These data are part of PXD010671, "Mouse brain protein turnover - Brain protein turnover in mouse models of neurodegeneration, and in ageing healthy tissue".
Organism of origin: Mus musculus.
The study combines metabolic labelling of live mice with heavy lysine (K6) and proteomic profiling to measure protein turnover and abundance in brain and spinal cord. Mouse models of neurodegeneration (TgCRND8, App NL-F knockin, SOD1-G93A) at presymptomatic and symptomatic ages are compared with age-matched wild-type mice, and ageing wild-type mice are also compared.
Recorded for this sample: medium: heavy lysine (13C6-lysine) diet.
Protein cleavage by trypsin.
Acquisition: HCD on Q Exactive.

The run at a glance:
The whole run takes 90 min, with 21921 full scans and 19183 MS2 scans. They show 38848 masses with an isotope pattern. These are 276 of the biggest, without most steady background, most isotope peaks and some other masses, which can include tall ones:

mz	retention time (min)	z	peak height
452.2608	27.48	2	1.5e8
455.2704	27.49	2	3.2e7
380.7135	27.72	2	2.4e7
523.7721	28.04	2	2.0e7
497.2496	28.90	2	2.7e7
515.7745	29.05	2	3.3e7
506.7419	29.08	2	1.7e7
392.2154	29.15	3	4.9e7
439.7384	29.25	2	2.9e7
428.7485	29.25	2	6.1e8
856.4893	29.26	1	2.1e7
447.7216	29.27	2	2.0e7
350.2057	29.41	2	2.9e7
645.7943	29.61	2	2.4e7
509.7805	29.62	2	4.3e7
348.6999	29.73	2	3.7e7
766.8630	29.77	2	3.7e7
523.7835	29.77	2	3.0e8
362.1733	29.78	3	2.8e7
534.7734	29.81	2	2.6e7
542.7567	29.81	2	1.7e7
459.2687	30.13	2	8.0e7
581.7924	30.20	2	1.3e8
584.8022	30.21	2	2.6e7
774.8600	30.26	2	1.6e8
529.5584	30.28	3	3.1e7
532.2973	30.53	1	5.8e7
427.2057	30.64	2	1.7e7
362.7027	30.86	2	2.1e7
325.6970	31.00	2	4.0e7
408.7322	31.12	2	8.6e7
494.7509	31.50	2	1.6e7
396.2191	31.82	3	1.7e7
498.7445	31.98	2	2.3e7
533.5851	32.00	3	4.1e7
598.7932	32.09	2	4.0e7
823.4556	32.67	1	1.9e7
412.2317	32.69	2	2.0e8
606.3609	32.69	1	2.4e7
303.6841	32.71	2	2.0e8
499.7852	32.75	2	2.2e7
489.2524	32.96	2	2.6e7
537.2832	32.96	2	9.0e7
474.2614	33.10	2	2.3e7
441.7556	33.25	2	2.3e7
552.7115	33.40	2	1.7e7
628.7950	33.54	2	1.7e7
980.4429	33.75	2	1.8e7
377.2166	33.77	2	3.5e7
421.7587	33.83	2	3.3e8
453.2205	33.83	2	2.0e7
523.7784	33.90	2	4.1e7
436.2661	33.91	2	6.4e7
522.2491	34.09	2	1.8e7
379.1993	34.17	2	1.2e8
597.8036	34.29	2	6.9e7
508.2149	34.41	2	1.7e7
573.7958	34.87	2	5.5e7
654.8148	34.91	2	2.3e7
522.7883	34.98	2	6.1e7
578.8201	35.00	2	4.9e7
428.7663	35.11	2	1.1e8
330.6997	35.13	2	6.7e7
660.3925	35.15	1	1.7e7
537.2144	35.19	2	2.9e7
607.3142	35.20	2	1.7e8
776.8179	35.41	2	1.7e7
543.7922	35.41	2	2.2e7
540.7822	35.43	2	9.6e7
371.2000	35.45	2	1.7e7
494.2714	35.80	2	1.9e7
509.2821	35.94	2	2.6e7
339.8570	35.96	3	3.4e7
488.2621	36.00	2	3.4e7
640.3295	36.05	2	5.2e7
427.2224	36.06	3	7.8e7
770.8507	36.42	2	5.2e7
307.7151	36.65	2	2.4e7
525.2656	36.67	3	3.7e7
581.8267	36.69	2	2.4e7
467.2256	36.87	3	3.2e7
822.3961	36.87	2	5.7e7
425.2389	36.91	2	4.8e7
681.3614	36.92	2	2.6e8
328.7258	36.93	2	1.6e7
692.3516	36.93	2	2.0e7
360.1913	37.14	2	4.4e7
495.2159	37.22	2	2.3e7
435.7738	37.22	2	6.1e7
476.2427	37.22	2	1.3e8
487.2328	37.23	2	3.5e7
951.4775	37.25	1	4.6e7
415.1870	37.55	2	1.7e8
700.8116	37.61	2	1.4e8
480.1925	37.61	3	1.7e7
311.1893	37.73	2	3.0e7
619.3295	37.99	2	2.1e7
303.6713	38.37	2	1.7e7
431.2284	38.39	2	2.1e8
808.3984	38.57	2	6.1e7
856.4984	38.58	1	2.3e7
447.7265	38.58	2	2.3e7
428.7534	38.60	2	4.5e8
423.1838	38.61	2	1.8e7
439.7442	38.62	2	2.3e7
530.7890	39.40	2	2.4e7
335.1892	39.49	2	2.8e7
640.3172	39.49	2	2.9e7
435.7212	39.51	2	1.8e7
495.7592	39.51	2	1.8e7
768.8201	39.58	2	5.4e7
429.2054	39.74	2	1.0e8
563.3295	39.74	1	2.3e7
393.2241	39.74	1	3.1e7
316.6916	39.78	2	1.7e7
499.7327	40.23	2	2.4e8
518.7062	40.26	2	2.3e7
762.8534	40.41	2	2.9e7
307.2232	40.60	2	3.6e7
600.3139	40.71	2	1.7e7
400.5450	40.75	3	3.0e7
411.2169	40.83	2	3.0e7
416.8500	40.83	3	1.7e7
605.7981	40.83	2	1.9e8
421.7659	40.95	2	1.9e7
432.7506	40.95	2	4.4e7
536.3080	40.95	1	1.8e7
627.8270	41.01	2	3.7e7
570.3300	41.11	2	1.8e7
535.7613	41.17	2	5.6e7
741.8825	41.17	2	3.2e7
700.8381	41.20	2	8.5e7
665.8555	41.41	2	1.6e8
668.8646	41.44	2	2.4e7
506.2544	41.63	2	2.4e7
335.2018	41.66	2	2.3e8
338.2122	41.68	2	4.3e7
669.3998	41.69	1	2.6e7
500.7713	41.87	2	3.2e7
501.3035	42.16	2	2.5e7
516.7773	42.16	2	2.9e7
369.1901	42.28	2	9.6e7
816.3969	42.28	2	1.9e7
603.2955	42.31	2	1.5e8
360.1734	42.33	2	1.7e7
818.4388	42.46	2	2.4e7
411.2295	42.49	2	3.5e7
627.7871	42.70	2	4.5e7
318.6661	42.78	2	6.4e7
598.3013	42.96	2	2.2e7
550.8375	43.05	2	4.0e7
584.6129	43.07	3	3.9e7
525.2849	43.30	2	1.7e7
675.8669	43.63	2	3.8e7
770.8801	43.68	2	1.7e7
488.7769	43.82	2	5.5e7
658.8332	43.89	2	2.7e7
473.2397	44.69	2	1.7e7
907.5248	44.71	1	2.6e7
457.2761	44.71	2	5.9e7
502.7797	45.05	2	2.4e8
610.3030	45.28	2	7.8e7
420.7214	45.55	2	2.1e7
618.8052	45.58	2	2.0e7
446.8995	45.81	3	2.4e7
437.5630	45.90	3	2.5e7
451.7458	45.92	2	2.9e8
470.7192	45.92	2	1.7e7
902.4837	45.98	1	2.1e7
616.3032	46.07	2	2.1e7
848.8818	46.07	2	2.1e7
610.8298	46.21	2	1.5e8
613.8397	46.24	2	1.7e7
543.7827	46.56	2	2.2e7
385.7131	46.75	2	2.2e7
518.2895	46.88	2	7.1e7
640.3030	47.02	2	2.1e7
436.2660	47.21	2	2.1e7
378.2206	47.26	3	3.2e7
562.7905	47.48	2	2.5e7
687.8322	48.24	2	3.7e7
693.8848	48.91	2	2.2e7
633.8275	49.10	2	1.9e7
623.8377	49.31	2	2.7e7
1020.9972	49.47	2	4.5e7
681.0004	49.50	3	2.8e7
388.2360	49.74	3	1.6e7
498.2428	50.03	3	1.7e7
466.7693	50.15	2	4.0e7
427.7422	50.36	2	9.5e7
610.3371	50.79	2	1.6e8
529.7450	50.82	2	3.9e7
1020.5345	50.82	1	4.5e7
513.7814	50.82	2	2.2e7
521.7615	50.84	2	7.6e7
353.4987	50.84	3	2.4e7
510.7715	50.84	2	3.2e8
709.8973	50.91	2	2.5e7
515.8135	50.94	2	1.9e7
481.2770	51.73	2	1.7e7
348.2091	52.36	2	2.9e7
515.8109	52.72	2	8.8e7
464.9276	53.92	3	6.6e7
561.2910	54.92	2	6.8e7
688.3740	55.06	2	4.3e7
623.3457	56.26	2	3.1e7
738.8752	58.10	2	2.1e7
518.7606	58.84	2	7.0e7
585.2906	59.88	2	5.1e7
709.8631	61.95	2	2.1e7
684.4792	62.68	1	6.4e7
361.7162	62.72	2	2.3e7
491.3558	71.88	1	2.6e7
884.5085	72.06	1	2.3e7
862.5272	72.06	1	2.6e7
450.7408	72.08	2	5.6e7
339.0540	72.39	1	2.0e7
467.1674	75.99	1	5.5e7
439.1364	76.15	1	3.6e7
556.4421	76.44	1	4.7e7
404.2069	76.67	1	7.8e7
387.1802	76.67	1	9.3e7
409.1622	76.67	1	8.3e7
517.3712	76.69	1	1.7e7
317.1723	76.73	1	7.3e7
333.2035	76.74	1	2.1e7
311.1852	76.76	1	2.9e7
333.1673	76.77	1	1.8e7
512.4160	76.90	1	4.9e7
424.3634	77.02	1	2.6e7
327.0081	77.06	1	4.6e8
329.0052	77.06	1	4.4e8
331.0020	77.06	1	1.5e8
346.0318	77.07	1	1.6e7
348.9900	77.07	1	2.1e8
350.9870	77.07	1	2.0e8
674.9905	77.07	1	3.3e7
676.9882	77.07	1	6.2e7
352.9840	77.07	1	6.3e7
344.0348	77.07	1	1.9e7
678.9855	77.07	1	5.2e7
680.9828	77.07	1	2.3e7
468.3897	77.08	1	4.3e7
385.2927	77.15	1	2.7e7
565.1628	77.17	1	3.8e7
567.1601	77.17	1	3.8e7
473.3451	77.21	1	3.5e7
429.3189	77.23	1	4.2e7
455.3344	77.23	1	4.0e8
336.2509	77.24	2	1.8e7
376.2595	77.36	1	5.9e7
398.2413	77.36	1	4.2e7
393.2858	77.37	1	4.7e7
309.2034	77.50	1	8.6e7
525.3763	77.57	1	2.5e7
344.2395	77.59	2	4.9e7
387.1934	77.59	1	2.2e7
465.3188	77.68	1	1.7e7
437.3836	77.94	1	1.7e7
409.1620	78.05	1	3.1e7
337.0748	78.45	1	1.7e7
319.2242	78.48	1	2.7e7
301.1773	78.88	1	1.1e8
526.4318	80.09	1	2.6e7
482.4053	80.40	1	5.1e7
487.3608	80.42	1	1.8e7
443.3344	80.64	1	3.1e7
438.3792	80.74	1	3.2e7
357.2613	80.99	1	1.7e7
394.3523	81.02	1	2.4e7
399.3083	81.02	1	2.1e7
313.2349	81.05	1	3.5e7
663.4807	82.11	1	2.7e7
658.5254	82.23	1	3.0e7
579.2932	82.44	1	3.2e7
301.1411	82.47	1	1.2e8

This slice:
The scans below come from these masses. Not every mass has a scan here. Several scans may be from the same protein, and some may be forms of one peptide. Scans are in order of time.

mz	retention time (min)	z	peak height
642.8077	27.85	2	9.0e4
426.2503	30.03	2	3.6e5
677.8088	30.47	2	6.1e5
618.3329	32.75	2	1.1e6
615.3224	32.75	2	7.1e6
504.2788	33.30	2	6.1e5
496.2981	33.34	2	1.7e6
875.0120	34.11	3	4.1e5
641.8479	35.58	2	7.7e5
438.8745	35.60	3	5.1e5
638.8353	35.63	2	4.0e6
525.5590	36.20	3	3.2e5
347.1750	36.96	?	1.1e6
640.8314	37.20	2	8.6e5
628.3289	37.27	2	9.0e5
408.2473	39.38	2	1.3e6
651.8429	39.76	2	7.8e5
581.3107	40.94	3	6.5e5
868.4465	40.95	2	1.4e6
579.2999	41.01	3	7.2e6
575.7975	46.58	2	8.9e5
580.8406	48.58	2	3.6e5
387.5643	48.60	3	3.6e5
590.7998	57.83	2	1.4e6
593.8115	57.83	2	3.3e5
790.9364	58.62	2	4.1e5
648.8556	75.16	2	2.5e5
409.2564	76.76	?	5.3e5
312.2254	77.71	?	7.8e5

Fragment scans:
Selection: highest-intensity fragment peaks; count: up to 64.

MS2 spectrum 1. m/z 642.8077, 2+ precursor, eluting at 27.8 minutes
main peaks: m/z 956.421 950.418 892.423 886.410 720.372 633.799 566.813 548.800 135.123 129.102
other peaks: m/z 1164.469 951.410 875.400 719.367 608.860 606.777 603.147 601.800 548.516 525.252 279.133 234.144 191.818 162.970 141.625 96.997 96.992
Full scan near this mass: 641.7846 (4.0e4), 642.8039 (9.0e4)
Peak annotations: {"y1-H2O+": 129.102, "p-NH3++": 633.799, "y6+": 719.367, "y6+ M+1": 720.372}
Top candidate: KC(+57.02)FEDSLEQK via the M+1 peak
Match probability: 0.60
Source protein: Reticulon-4 (Rtn4, Q99P72), if the peptide is right

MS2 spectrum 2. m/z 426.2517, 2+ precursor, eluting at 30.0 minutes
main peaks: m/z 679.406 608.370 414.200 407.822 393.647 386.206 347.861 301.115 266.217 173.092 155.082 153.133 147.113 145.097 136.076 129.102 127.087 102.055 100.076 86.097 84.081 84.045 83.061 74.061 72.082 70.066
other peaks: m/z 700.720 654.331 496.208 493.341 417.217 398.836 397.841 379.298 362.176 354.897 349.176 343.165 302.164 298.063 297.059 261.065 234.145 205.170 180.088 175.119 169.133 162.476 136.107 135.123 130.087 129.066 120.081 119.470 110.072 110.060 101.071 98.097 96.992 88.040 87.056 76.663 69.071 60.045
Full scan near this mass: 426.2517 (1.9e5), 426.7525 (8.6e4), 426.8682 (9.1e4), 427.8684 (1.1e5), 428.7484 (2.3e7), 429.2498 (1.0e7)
Peak annotations: {"T immonium": 74.061, "L/I immonium": 86.097, "N immonium": 87.056, "D immonium": 88.040, "y1-H2O+": 135.123, "y1-NH3+": 136.107, "a2+": 145.097, "y1+": 153.133, "b2-H2O+": 155.082, "b2+": 173.092, "y2+": 266.217, "ADN internal": 301.115, "y3+": 379.298, "ADNL internal": 414.200, "y4+": 493.341, "y5+": 608.370, "y6+": 679.406}
Top candidate: ATADNLIK(+6.02)
Match probability: 0.99
Source protein: Enoyl-CoA delta isomerase 1, mitochondrial (Eci1, P42125)

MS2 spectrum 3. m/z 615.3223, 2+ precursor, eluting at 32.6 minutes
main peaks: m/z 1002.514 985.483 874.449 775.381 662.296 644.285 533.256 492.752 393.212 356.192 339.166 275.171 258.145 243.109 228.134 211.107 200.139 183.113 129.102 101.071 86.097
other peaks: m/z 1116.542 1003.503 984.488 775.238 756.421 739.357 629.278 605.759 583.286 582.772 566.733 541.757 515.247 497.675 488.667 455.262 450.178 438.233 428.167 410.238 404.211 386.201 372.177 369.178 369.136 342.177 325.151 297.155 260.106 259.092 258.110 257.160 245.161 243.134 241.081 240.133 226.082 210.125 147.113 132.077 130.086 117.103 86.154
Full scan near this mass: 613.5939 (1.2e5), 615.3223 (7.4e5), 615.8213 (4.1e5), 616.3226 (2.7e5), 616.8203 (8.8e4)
Peak annotations: {"L/I immonium": 86.097, "Q immonium": 101.071, "y1-H2O+": 129.102, "y1-NH3+": 130.086, "y1+": 147.113, "a2+": 200.139, "b2-H2O+": 210.125, "b2-NH3+": 211.107, "b2+": 228.134, "EE-H2O internal": 241.081, "NQ internal": 243.109, "LE internal": 243.134, "y2-H2O+": 257.160, "EQ internal": 258.110, "y2-NH3+": 258.145, "EE internal": 259.092, "y2+": 275.171, "b3-NH3+": 339.166, "NQV internal": 342.177, "b3+": 356.192, "LEE internal": 372.177, "y3-H2O+": 386.201, "y3+": 404.211, "b4-NH3+": 438.233, "b4+": 455.262, "y8-H2O++": 492.752, "y4-H2O+": 515.247, "y4+": 533.256, "y5-H2O+": 644.285, "y5+": 662.296, "y6+": 775.381, "y7+": 874.449, "y8-NH3+": 985.483, "y8+": 1002.514, "y9+": 1116.542}
Top candidate: LNQVLEEEQK
Match probability: 0.99
Source protein: Ubiquinone biosynthesis protein COQ9, mitochondrial (Coq9, Q8K1Z0)

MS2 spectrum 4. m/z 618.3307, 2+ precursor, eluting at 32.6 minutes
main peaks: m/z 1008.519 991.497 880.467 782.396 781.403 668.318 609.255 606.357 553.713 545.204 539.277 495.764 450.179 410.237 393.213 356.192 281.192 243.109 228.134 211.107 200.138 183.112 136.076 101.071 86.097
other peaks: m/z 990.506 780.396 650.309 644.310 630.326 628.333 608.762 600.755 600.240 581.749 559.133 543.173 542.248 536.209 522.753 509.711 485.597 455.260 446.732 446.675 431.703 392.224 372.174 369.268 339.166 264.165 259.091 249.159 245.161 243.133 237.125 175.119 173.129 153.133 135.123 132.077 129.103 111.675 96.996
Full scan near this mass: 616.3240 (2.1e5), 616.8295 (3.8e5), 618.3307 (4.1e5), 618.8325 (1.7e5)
Against scan 3, this peptide measures about 6.02 Da heavier. The peaks in common include that scan's b2+, b3+ and b4+. Moved by the same mass: scan 3's y1+ to 153.133, y2+ to 281.192, y3+ to 410.237, y4+ to 539.277, y5+ to 668.318.
Peak annotations: {"L/I immonium": 86.097, "Q immonium": 101.071, "y1-H2O+": 135.123, "y1+": 153.133, "a2+": 200.138, "b2-NH3+": 211.107, "b2+": 228.134, "NQ internal": 243.109, "LE internal": 243.133, "EE internal": 259.091, "y2-NH3+": 264.165, "y2+": 281.192, "b3-NH3+": 339.166, "b3+": 356.192, "LEE internal": 372.174, "y3-H2O+": 392.224, "y3-NH3+": 393.213, "y3+": 410.237, "b4+": 455.260, "y8-H2O++": 495.764, "y4+": 539.277, "y5-H2O+": 650.309, "y5+": 668.318, "y6+": 781.403, "y7+": 880.467, "y8-H2O+": 990.506, "y8-NH3+": 991.497, "y8+": 1008.519}
Top candidate: LNQVLEEEQK(+6.02)
Match probability: 0.99
Source protein: Ubiquinone biosynthesis protein COQ9, mitochondrial (Coq9, Q8K1Z0)

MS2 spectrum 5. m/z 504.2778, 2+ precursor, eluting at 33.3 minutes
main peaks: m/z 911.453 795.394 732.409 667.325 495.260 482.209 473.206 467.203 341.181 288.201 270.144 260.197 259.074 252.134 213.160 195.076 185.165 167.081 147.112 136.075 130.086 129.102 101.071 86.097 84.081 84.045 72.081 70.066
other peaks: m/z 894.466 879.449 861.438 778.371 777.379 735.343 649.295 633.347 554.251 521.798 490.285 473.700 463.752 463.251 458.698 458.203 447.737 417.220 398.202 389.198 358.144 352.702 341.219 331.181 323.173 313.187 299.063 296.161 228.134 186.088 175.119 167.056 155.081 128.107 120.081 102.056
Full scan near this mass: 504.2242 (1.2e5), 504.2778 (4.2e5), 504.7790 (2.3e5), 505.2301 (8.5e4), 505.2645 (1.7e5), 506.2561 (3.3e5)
Peak annotations: {"V immonium": 72.081, "Q-NH3 immonium": 84.045, "K-NH3 immonium": 84.081, "L/I immonium": 86.097, "Q immonium": 101.071, "y1-H2O+": 129.102, "y1-NH3+": 130.086, "y1+": 147.112, "a2+": 185.165, "b2+": 213.160, "b3+": 341.219, "y7-H2O++": 389.198, "y7++": 398.202, "y8++": 447.737, "y5+": 554.251, "y6+": 667.325, "y7-H2O+": 777.379, "y7-NH3+": 778.371, "y7+": 795.394, "b8+": 861.438, "y8+": 894.466}
Top candidate: LVQLGQAEK + a sodium ion in place of a proton (+21.982 Da) (site open)
Match probability: 0.90
Source protein: Ubiquinone biosynthesis protein COQ9, mitochondrial (Coq9, Q8K1Z0)

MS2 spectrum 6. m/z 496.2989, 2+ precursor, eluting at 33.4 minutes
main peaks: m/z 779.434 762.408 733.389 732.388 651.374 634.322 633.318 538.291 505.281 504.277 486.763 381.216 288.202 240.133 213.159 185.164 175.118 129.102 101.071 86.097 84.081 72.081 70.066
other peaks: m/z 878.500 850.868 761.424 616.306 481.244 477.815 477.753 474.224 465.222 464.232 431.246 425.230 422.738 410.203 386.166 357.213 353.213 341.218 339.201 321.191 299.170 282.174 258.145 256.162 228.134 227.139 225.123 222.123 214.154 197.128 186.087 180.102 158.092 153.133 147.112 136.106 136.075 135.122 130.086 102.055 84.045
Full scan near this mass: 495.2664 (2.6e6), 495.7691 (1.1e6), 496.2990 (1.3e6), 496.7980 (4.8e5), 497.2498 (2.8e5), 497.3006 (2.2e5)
Compared with scan 5, this peptide measures about 15.96 Da lighter. Recurring here: scan 5's b2+ and b3+. Shifted by that mass: scan 5's y5+ to 538.291, y6+ to 651.374, y7+ to 779.434, y8+ to 878.500.
Peak annotations: {"V immonium": 72.081, "E-H2O immonium": 84.045, "L/I immonium": 86.097, "Q immonium": 101.071, "E immonium": 102.055, "y1-H2O+": 135.122, "y1-NH3+": 136.106, "y1+": 153.133, "GQ-CO internal": 158.092, "a2+": 185.164, "GQ internal": 186.087, "b2+": 213.159, "VQ internal": 228.134, "y2+": 282.174, "QLG internal": 299.170, "b3+": 341.218, "y3+": 353.213, "y7-H2O++": 381.216, "GQAE internal": 386.166, "y8-NH3++": 431.246, "y5+": 538.291, "y6+": 651.374, "y7-H2O+": 761.424, "y7-NH3+": 762.408, "y7+": 779.434, "y8+": 878.500}
Top candidate: LVQLGQAEK(+6.02)
Match probability: 0.99
Source protein: Ubiquinone biosynthesis protein COQ9, mitochondrial (Coq9, Q8K1Z0)

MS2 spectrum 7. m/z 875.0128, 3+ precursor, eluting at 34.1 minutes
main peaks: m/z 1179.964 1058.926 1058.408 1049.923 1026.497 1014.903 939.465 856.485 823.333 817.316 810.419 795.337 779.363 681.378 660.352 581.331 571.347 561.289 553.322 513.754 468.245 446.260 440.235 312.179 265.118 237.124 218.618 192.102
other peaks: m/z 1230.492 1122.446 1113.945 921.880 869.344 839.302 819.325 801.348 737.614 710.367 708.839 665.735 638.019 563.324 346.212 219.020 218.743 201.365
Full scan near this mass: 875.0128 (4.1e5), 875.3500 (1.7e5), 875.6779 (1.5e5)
Peak annotations: {"a2+": 237.124, "b2+": 265.118, "y2+": 312.179, "y3+": 440.235, "y8++": 513.754, "y4+": 553.322, "y5+": 681.378, "y6+": 810.419, "p-NH3+++": 869.344, "y14++": 921.880, "y7+": 939.465, "y16++": 1014.903, "y8+": 1026.497, "y17-NH3++": 1049.923, "y17++": 1058.408, "y18-NH3++": 1113.945, "y18++": 1122.446, "y19++": 1179.964, "y20++": 1230.492}
Top candidate: YTDQSGEEEEDYESEEQLQHR plus a sodium ion in place of a proton (+21.982 Da), site not determined
Match probability: 0.90
Source protein: Ubiquinone biosynthesis protein COQ9, mitochondrial (Coq9, Q8K1Z0)

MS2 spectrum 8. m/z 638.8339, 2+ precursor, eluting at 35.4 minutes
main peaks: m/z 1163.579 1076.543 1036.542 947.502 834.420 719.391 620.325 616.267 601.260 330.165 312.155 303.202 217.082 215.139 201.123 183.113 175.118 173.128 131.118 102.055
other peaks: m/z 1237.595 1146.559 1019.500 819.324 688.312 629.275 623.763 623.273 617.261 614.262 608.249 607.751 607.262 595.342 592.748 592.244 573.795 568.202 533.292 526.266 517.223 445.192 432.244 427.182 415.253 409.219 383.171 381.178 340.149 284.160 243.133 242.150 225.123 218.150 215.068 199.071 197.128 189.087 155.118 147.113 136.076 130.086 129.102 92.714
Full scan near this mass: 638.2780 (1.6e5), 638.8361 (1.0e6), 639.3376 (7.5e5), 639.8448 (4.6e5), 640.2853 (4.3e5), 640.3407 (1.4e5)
Peak annotations: {"E immonium": 102.055, "y1-H2O+": 129.102, "y1-NH3+": 130.086, "y1+": 147.113, "a2+": 173.128, "b2-H2O+": 183.113, "ST internal": 189.087, "SE-H2O internal": 199.071, "b2+": 201.123, "EI-CO internal": 215.139, "SE internal": 217.082, "EI-H2O internal": 225.123, "EI internal": 243.133, "y3+": 303.202, "b3-H2O+": 312.155, "b3+": 330.165, "y4+": 432.244, "SEID internal": 445.192, "y5+": 533.292, "y6+": 620.325, "y7+": 719.391, "y8+": 834.420, "y9+": 947.502, "y10+": 1076.543, "y11-NH3+": 1146.559, "y11+": 1163.579}
Top candidate: LSEIDVSTEGVK
Match probability: 0.99
Source protein: EF-hand domain-containing protein D2 (Efhd2, Q9D8Y0)

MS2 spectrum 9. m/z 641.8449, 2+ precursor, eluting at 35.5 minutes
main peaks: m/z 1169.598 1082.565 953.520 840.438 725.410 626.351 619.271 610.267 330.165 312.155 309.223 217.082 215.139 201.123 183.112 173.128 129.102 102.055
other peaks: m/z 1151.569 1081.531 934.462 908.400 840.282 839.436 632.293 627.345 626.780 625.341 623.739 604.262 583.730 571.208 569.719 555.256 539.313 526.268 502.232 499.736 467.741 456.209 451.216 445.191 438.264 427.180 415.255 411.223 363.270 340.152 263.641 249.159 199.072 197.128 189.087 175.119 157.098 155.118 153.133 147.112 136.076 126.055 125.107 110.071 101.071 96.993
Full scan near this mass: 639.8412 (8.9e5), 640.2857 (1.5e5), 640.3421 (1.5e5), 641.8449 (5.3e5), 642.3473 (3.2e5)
Compared with scan 8, the neutral mass is about 6.02 Da heavier. Recurring here: that scan's b2+ and b3+. Moved by the same mass: scan 8's y1+ to 153.133, y3+ to 309.223, y4+ to 438.264, y5+ to 539.313, y7+ to 725.410.
Peak annotations: {"E immonium": 102.055, "GV-CO internal": 129.102, "y1+": 153.133, "GV internal": 157.098, "a2+": 173.128, "b2-H2O+": 183.112, "ST internal": 189.087, "SE-H2O internal": 199.072, "b2+": 201.123, "SE internal": 217.082, "y3+": 309.223, "b3-H2O+": 312.155, "b3+": 330.165, "y4+": 438.264, "SEID internal": 445.191, "y5+": 539.313, "y7+": 725.410, "y8+": 840.438, "y9+": 953.520, "y10+": 1082.565, "y11+": 1169.598}
Top candidate: LSEIDVSTEGVK(+6.02)
Match probability: 0.99
Source protein: EF-hand domain-containing protein D2 (Efhd2, Q9D8Y0)

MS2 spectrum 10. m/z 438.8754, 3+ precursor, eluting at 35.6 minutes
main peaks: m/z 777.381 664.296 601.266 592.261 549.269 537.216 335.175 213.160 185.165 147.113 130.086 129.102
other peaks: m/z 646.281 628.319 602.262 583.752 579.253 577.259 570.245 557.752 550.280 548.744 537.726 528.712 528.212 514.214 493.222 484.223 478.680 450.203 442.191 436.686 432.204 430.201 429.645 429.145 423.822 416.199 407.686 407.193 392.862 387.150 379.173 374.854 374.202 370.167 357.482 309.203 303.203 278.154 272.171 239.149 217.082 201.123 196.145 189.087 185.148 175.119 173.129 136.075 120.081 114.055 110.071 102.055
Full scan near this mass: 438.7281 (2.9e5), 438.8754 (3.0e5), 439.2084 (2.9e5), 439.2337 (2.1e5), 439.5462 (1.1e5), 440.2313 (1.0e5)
Against scan 8, this peptide measures about 37.95 Da heavier. The peaks in common include scan 8's b2+, y1+ and y3+.
Peak annotations: {"E immonium": 102.055, "y1-H2O+": 129.102, "y1-NH3+": 130.086, "y1+": 147.113, "a2+": 173.129, "b2+": 201.123, "y3+": 303.203, "y7-H2O++": 370.167, "y7++": 379.173, "y8++": 436.686, "y9-H2O++": 484.223, "y10-H2O++": 548.744, "y10++": 557.752, "y11-H2O++": 592.261, "y11++": 601.266}
Top candidate: LSEIDVSTEGVK with a calcium ion in place of two protons (+37.947 Da); the site is not settled
Match probability: 0.90
Source protein: EF-hand domain-containing protein D2 (Efhd2, Q9D8Y0)

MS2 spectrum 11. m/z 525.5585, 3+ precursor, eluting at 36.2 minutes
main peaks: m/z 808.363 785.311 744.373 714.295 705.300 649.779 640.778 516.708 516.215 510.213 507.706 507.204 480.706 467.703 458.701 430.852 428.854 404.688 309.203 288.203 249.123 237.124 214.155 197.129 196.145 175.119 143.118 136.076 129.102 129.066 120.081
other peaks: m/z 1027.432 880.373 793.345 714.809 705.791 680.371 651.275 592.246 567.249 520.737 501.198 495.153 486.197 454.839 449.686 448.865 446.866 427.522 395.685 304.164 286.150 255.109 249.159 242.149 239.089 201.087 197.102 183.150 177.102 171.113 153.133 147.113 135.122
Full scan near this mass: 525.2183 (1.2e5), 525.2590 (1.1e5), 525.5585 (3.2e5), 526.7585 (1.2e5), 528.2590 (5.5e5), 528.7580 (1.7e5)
Peak annotations: {"F immonium": 120.081, "y1+": 175.119, "a2+": 249.123, "y2-H2O+": 286.150, "y2+": 304.164, "b8++": 507.706, "y8++": 520.737, "y10-H2O++": 640.778, "y10++": 649.779, "y11-H2O++": 705.300, "y11-NH3++": 705.791, "y11++": 714.295}
Top candidate: FEEEIKAEQEER plus a calcium ion in place of two protons (+37.947 Da), site not determined
Match probability: 0.90
Source protein: EF-hand domain-containing protein D2 (Efhd2, Q9D8Y0)

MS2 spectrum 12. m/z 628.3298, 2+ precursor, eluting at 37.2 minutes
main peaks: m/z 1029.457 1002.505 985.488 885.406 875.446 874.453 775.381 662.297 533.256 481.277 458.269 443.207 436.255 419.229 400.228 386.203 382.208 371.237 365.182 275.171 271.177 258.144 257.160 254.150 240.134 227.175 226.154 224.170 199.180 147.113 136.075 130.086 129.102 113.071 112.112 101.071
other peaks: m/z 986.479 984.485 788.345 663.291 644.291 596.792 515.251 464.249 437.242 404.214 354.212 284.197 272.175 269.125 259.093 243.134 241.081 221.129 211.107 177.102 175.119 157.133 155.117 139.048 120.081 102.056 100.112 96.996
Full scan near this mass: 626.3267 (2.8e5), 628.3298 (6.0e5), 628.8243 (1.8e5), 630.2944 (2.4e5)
Relative to scan 3, the neutral mass is about 26.01 Da heavier. The peaks in common include scan 3's y1+, y2+, y3+, y4+, y5+, y6+, y7+ and y8+. Shifted by that mass: scan 3's b2+ to 254.150, b3+ to 382.208, b4+ to 481.277.
Peak annotations: {"Q immonium": 101.071, "E immonium": 102.056, "a1+": 112.112, "y1-H2O+": 129.102, "y1-NH3+": 130.086, "y1+": 147.113, "a2+": 226.154, "EE-H2O internal": 241.081, "LE internal": 243.134, "b2+": 254.150, "y2-H2O+": 257.160, "y2-NH3+": 258.144, "EE internal": 259.093, "y2+": 275.171, "a3+": 354.212, "b3-NH3+": 365.182, "b3+": 382.208, "y3-H2O+": 386.203, "y3+": 404.214, "b4-NH3+": 464.249, "b4+": 481.277, "y4+": 533.256, "y5-H2O+": 644.291, "y5+": 662.297, "y6+": 775.381, "y7+": 874.453, "y8-NH3+": 985.488, "y8+": 1002.505}
Top candidate: (+26.02)-LNQVLEEEQK
Match probability: 0.80
Source protein: Ubiquinone biosynthesis protein COQ9, mitochondrial (Coq9, Q8K1Z0), if the peptide is right

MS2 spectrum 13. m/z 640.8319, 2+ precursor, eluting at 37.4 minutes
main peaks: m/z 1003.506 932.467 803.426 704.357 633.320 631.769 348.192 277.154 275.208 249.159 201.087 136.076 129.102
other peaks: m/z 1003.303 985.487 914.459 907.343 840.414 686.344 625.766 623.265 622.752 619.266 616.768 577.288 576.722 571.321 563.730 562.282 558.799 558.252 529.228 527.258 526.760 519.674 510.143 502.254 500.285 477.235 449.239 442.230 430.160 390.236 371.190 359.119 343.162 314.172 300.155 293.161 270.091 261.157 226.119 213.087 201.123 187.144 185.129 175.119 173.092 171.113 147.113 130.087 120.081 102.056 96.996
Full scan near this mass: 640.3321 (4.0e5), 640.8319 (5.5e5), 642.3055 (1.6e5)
Peak annotations: nothing assigned
Top candidate: no reliable match
A peptide near this m/z would explain some peaks: YLAEVAAGDDKK, 2+, precursor 640.33. Ions: y1+ 147.113, y2+ 275.208, b2+ 277.154, b3+ 348.192, y3+ 390.236, b4+ 477.235, y5+ 562.282, y6+ 633.320, y7+ 704.357, y8+ 803.426, y9+ 932.467, y10+ 1003.506

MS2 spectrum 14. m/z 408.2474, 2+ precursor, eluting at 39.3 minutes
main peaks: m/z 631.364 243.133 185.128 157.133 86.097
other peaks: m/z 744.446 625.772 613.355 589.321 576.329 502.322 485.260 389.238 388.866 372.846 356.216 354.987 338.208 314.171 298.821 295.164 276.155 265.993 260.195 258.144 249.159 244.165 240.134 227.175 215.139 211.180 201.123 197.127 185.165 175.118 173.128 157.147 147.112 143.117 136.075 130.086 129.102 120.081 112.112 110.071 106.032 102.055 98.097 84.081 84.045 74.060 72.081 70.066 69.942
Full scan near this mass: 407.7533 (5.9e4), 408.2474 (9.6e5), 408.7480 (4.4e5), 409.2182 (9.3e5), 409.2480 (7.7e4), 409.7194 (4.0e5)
Peak annotations: {"E-H2O immonium": 84.045, "K-NH3 immonium": 84.081, "L/I immonium": 86.097, "E immonium": 102.055, "y1-H2O+": 129.102, "y1-NH3+": 130.086, "y1+": 147.112, "a2+": 157.133, "b2+": 185.128, "IE-CO internal": 215.139, "LL internal": 227.175, "IE internal": 243.133, "y2-H2O+": 258.144, "y2+": 276.155, "b3+": 314.171, "IEL-H2O internal": 338.208, "IEL internal": 356.216, "y3+": 389.238, "ELLE internal": 485.260, "y4+": 502.322, "y5-H2O+": 613.355, "y5+": 631.364, "y6+": 744.446}
Top candidate: AIELLEK
Match probability: 0.90

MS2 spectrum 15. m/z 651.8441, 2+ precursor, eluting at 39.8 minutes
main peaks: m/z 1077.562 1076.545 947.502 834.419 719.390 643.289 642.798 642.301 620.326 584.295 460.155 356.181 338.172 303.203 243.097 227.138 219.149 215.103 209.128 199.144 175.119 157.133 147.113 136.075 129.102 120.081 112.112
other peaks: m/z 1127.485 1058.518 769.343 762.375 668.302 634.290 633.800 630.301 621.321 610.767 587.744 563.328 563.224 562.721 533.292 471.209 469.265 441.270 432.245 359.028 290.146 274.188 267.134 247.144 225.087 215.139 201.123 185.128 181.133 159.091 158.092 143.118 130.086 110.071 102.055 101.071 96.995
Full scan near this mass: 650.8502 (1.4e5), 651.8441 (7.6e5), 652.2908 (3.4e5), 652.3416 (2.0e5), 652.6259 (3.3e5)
Compared with scan 8, this peptide measures about 26.02 Da heavier. Recurring here: that scan's y3+, y4+, y5+, y6+, y7+, y8+, y9+ and y10+. Shifted by that mass: that scan's b2+ to 227.138, b3+ to 356.181.
Peak annotations: {"E immonium": 102.055, "a1+": 112.112, "y1-H2O+": 129.102, "y1-NH3+": 130.086, "y1+": 147.113, "a2+": 199.144, "b2-H2O+": 209.128, "DV internal": 215.103, "b2+": 227.138, "y3+": 303.203, "b3-H2O+": 338.172, "b3+": 356.181, "y4+": 432.245, "a4+": 441.270, "b4+": 469.265, "y5+": 533.292, "b5+": 584.295, "y6+": 620.326, "y7+": 719.390, "y8+": 834.419, "y9+": 947.502, "y10+": 1076.545}
Top candidate: (+26.02)-LSEIDVSTEGVK
Match probability: 0.85
Source protein: EF-hand domain-containing protein D2 (Efhd2, Q9D8Y0)

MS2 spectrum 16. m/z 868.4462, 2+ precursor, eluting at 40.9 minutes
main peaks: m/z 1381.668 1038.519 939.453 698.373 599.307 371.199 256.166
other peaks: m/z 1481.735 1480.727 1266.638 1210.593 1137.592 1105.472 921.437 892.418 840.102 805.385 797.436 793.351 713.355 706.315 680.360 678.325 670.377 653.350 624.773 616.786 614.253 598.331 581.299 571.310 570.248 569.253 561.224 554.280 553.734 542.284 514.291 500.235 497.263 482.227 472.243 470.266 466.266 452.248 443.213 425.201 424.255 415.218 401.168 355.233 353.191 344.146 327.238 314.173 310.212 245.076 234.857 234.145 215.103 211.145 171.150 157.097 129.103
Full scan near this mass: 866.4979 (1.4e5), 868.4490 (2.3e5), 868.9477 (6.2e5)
Peak annotations: {"a2+": 129.103, "b2+": 157.097, "VD internal": 215.103, "y2+": 234.145, "DE internal": 245.076, "b3+": 256.166, "VVD internal": 314.173, "a4+": 327.238, "VDE internal": 344.146, "y3-H2O+": 353.191, "b4+": 355.233, "y3+": 371.199, "VVDE internal": 443.213, "b5-H2O+": 452.248, "b5+": 470.266, "PEDQV internal": 569.253, "a6+": 571.310, "b6-H2O+": 581.299, "y5+": 598.331, "b6+": 599.307, "a7+": 670.377, "b7-H2O+": 680.360, "b7+": 698.373, "PEDQVH internal": 706.315, "y6+": 713.355, "b8+": 797.436, "y8-H2O+": 921.437, "y8+": 939.453, "y9+": 1038.519, "y10+": 1137.592, "b12+": 1266.638, "y12+": 1381.668, "y13+": 1480.727, "y13+ M+1": 1481.735}
Top candidate: VGVVDEVVPEDQVHSK
Match probability: 0.99
Source protein: Enoyl-CoA delta isomerase 1, mitochondrial (Eci1, P42125)

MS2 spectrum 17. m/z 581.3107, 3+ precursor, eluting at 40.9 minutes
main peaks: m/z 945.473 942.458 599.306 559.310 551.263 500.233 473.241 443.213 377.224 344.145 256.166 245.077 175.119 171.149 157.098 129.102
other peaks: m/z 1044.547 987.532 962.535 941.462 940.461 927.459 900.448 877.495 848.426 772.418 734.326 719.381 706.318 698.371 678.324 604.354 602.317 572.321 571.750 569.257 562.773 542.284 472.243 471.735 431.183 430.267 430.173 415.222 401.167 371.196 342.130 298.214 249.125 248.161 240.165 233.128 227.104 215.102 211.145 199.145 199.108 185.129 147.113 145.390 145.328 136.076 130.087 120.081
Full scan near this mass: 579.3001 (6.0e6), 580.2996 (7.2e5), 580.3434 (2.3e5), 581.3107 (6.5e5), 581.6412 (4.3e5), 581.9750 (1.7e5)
Compared with scan 16, the neutral mass is about 6.03 Da heavier. Shared peaks include scan 16's b2+, b3+, b6+ and b7+. Shifted by that mass: scan 16's y3+ to 377.224, y5+ to 604.354, y6+ to 719.381, y8+ to 945.473, y9+ to 1044.547.
Peak annotations: {"a2+": 129.102, "b2+": 157.098, "y2+": 240.165, "b3+": 256.166, "PED internal": 342.130, "VDE internal": 344.145, "GVVD internal": 371.196, "y3+": 377.224, "VVDE internal": 443.213, "y8++": 473.241, "PEDQV internal": 569.257, "b6+": 599.306, "y5+": 604.354, "b7+": 698.371, "PEDQVH internal": 706.318, "y6+": 719.381, "y7+": 848.426, "y8-H2O+": 927.459, "y8+": 945.473, "y9+": 1044.547}
Top candidate: VGVVDEVVPEDQVHSK(+6.02)
Match probability: 0.99
Source protein: Enoyl-CoA delta isomerase 1, mitochondrial (Eci1, P42125)

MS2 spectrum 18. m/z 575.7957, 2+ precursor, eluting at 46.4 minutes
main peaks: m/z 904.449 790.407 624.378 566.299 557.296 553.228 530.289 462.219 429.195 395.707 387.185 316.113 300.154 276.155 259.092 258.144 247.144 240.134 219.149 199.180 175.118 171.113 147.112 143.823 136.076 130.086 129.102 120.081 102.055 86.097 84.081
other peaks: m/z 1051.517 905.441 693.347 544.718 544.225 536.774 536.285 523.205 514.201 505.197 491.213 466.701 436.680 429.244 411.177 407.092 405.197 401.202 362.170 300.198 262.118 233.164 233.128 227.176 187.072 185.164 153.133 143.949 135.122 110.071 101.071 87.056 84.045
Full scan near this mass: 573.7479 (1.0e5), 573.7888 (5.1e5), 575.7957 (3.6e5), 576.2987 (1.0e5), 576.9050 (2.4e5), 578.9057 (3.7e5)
Peak annotations: {"E-H2O immonium": 84.045, "N immonium": 87.056, "E immonium": 102.055, "F immonium": 120.081, "y1-H2O+": 135.122, "Y immonium": 136.076, "y1+": 153.133, "a2+": 219.149, "b2+": 247.144, "y2+": 300.198, "PYT internal": 362.170, "y6++": 395.707, "y3+": 429.244, "PYTE internal": 491.213, "y4+": 530.289, "y5+": 693.347, "y6+": 790.407, "y7+": 904.449, "y8+": 1051.517}
Top candidate: VFNPYTEFK(+6.02)
Match probability: 0.99
Source protein: EF-hand domain-containing protein D2 (Efhd2, Q9D8Y0)

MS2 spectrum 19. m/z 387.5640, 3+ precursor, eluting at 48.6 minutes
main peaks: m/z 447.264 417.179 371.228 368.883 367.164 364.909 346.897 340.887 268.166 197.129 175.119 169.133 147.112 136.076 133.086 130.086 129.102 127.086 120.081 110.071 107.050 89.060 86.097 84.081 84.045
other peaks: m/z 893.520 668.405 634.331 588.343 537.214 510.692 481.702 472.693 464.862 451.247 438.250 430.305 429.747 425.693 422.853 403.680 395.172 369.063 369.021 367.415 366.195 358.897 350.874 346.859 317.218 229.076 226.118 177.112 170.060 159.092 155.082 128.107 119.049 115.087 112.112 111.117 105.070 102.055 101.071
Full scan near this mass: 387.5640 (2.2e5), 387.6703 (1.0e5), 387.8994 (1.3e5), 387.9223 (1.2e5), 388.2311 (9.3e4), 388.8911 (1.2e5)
Peak annotations: {"Q-NH3 immonium": 84.045, "K-NH3 immonium": 84.081, "L/I immonium": 86.097, "Q immonium": 101.071, "H immonium": 110.071, "a1+": 112.112, "y1-H2O+": 129.102, "y1-NH3+": 130.086, "y1+": 147.112, "a2+": 169.133, "b2+": 197.129, "GAP internal": 226.118, "b3+": 268.166, "y3+": 317.218, "b7++": 366.195, "y4+": 430.305, "y8++": 447.264, "b9++": 451.247, "PQTHLG internal": 634.331, "y6+": 668.405, "y8+": 893.520}
Top candidate: (+26.02)-LGAPQTHLGLK
Match probability: 0.85
Source protein: EF-hand domain-containing protein D2 (Efhd2, Q9D8Y0) (or a close relative)

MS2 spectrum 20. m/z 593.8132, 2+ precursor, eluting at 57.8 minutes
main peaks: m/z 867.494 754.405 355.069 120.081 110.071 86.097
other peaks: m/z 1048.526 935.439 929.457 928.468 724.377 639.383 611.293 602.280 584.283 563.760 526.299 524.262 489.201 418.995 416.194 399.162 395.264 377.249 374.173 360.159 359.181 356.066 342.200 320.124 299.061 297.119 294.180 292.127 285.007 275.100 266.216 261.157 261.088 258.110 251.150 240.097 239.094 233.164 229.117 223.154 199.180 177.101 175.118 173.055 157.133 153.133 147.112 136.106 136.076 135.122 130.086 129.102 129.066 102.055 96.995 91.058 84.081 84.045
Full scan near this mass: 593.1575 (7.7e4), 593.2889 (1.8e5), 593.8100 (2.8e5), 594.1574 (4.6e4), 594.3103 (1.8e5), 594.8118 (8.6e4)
Peak annotations: {"E-H2O immonium": 84.045, "L/I immonium": 86.097, "E immonium": 102.055, "F immonium": 120.081, "y1-H2O+": 135.122, "y1-NH3+": 136.106, "y1+": 153.133, "b2+": 173.055, "ID internal": 229.117, "FI-CO internal": 233.164, "ME internal": 261.088, "FI internal": 261.157, "y2+": 266.216, "a3+": 292.127, "b3+": 320.124, "IDL internal": 342.200, "DLM internal": 360.159, "LME internal": 374.173, "y3-H2O+": 377.249, "DLME internal": 489.201, "y4+": 526.299, "y5+": 639.383, "y6+": 754.405, "y7+": 867.494}
Top candidate: DGFIDLMELK(+6.02)
Match probability: 0.99
Source protein: EF-hand domain-containing protein D2 (Efhd2, Q9D8Y0) (or a close relative)

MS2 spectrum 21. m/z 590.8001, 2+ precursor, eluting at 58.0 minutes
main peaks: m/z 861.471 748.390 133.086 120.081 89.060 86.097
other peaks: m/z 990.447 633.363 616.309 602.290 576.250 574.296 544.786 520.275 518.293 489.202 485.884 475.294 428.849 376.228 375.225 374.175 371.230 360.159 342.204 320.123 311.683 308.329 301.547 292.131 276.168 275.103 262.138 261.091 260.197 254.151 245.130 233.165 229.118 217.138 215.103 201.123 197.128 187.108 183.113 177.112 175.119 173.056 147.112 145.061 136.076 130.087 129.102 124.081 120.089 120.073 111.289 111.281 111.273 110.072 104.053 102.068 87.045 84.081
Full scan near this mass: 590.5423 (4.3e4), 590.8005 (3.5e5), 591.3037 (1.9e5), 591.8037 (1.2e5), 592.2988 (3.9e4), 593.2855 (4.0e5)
Against scan 20, the neutral mass is about 6.03 Da lighter. Shared peaks include scan 20's b2+ and b3+. Shifted by that mass: scan 20's y2+ to 260.197, y4+ to 520.275, y5+ to 633.363, y6+ to 748.390, y7+ to 861.471.
Peak annotations: {"K-NH3 immonium": 84.081, "L/I immonium": 86.097, "M immonium": 104.053, "F immonium": 120.081, "y1-H2O+": 129.102, "y1-NH3+": 130.087, "a2+": 145.061, "y1+": 147.112, "b2+": 173.056, "ID-CO internal": 201.123, "LM-CO internal": 217.138, "ID internal": 229.118, "LM internal": 245.130, "y2+": 260.197, "ME internal": 261.091, "a3+": 292.131, "b3+": 320.123, "IDL internal": 342.204, "DLM internal": 360.159, "y3-H2O+": 371.230, "LME internal": 374.175, "DLME internal": 489.202, "y4+": 520.275, "y5+": 633.363, "y6+": 748.390, "y7+": 861.471}
Top candidate: DGFIDLMELK
Match probability: 0.99
Source protein: EF-hand domain-containing protein D2 (Efhd2, Q9D8Y0) (or a close relative)

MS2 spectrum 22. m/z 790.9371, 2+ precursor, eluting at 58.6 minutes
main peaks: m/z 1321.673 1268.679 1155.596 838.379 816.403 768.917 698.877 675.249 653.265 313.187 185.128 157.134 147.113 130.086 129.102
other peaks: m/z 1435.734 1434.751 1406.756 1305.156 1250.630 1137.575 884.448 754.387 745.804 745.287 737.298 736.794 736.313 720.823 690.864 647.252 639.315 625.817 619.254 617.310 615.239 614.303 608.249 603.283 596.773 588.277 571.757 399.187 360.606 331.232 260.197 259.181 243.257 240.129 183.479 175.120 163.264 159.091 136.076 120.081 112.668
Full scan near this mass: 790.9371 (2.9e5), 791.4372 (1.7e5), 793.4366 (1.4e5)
Peak annotations: {"F immonium": 120.081, "y1-H2O+": 129.102, "y1-NH3+": 130.086, "y1+": 147.113, "a2+": 157.134, "b2+": 185.128, "y2+": 260.197, "b3+": 313.187, "y3+": 331.232, "y13++": 698.877, "y8+": 884.448, "y11-H2O+": 1137.575, "y11+": 1155.596, "b12+": 1250.630, "y12+": 1268.679, "b13+": 1321.673, "a14+": 1406.756, "b14+": 1434.751}
Top candidate: ALQLGTLFSPAEALK, carrying a sodium ion in place of a proton (+21.982 Da) at an undetermined site
Match probability: 0.90
Source protein: Enoyl-CoA delta isomerase 1, mitochondrial (Eci1, P42125)

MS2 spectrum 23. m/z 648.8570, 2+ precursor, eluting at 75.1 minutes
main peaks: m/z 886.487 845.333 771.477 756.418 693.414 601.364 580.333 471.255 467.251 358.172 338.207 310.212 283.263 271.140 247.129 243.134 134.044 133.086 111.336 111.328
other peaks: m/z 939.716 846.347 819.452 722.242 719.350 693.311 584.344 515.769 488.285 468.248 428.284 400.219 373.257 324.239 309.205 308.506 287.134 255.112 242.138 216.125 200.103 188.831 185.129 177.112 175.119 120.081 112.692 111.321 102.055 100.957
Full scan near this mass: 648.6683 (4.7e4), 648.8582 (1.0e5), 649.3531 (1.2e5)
Peak annotations: nothing assigned
Top candidate: none found

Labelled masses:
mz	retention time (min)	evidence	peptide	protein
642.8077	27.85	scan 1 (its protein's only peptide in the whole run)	KC(+57.02)FEDSLEQK via the M+1 peak (uncertain)	Rtn4, if the peptide is right (rests on one peptide)
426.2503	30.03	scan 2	ATADNLIK(+6.02)	Eci1
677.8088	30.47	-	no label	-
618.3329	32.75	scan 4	LNQVLEEEQK(+6.02)	Coq9
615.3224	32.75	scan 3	LNQVLEEEQK	Coq9
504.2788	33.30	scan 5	LVQLGQAEK and a sodium ion in place of a proton (+21.982 Da), position not fixed by the fragments	Coq9
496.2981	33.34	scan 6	LVQLGQAEK(+6.02)	Coq9
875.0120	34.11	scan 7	YTDQSGEEEEDYESEEQLQHR, carrying a sodium ion in place of a proton (+21.982 Da) at an undetermined site	Coq9
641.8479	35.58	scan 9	LSEIDVSTEGVK(+6.02)	Efhd2
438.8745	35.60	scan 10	LSEIDVSTEGVK with a calcium ion in place of two protons (+37.947 Da); the site is not settled	Efhd2
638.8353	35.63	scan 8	LSEIDVSTEGVK	Efhd2
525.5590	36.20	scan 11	FEEEIKAEQEER and a calcium ion in place of two protons (+37.947 Da), position not fixed by the fragments	Efhd2
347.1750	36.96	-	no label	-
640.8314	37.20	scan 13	no label	-
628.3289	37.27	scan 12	(+26.02)-LNQVLEEEQK (uncertain)	Coq9, if the peptide is right
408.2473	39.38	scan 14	AIELLEK	-
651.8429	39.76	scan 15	(+26.02)-LSEIDVSTEGVK	Efhd2
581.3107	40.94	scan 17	VGVVDEVVPEDQVHSK(+6.02)	Eci1
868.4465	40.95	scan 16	VGVVDEVVPEDQVHSK	Eci1
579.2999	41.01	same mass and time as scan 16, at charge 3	VGVVDEVVPEDQVHSK	Eci1
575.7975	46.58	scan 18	VFNPYTEFK(+6.02)	Efhd2
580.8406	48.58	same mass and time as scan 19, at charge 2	(+26.02)-LGAPQTHLGLK	Efhd2 (or a close relative)
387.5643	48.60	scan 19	(+26.02)-LGAPQTHLGLK	Efhd2 (or a close relative)
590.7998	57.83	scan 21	DGFIDLMELK	Efhd2 (or a close relative)
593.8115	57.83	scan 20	DGFIDLMELK(+6.02)	Efhd2 (or a close relative)
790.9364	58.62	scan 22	ALQLGTLFSPAEALK and a sodium ion in place of a proton (+21.982 Da), position not fixed by the fragments	Eci1
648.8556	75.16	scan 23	no label	-
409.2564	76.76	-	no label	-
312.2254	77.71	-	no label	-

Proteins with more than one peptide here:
- Scans 2, 16, 17 and 22: 3 peptides of Enoyl-CoA delta isomerase 1, mitochondrial (Eci1, P42125). These scans cover residues 192-222 and 248-255 of its 289 residues.
- Scans 3, 4, 5, 6 and 7: 3 peptides of Ubiquinone biosynthesis protein COQ9, mitochondrial (Coq9, Q8K1Z0). These scans cover residues 77-97 and 152-170 of its 313 residues. Scan 12 may belong here too.
- Scans 8, 9, 10, 11, 15, 18, 19, 20 and 21: 5 peptides of EF-hand domain-containing protein D2 (Efhd2, Q9D8Y0). These scans cover residues 79-87, 109-118, 124-134, 177-188 and 207-218 of its 240 residues. 2 of the peptides could also come from a close relative.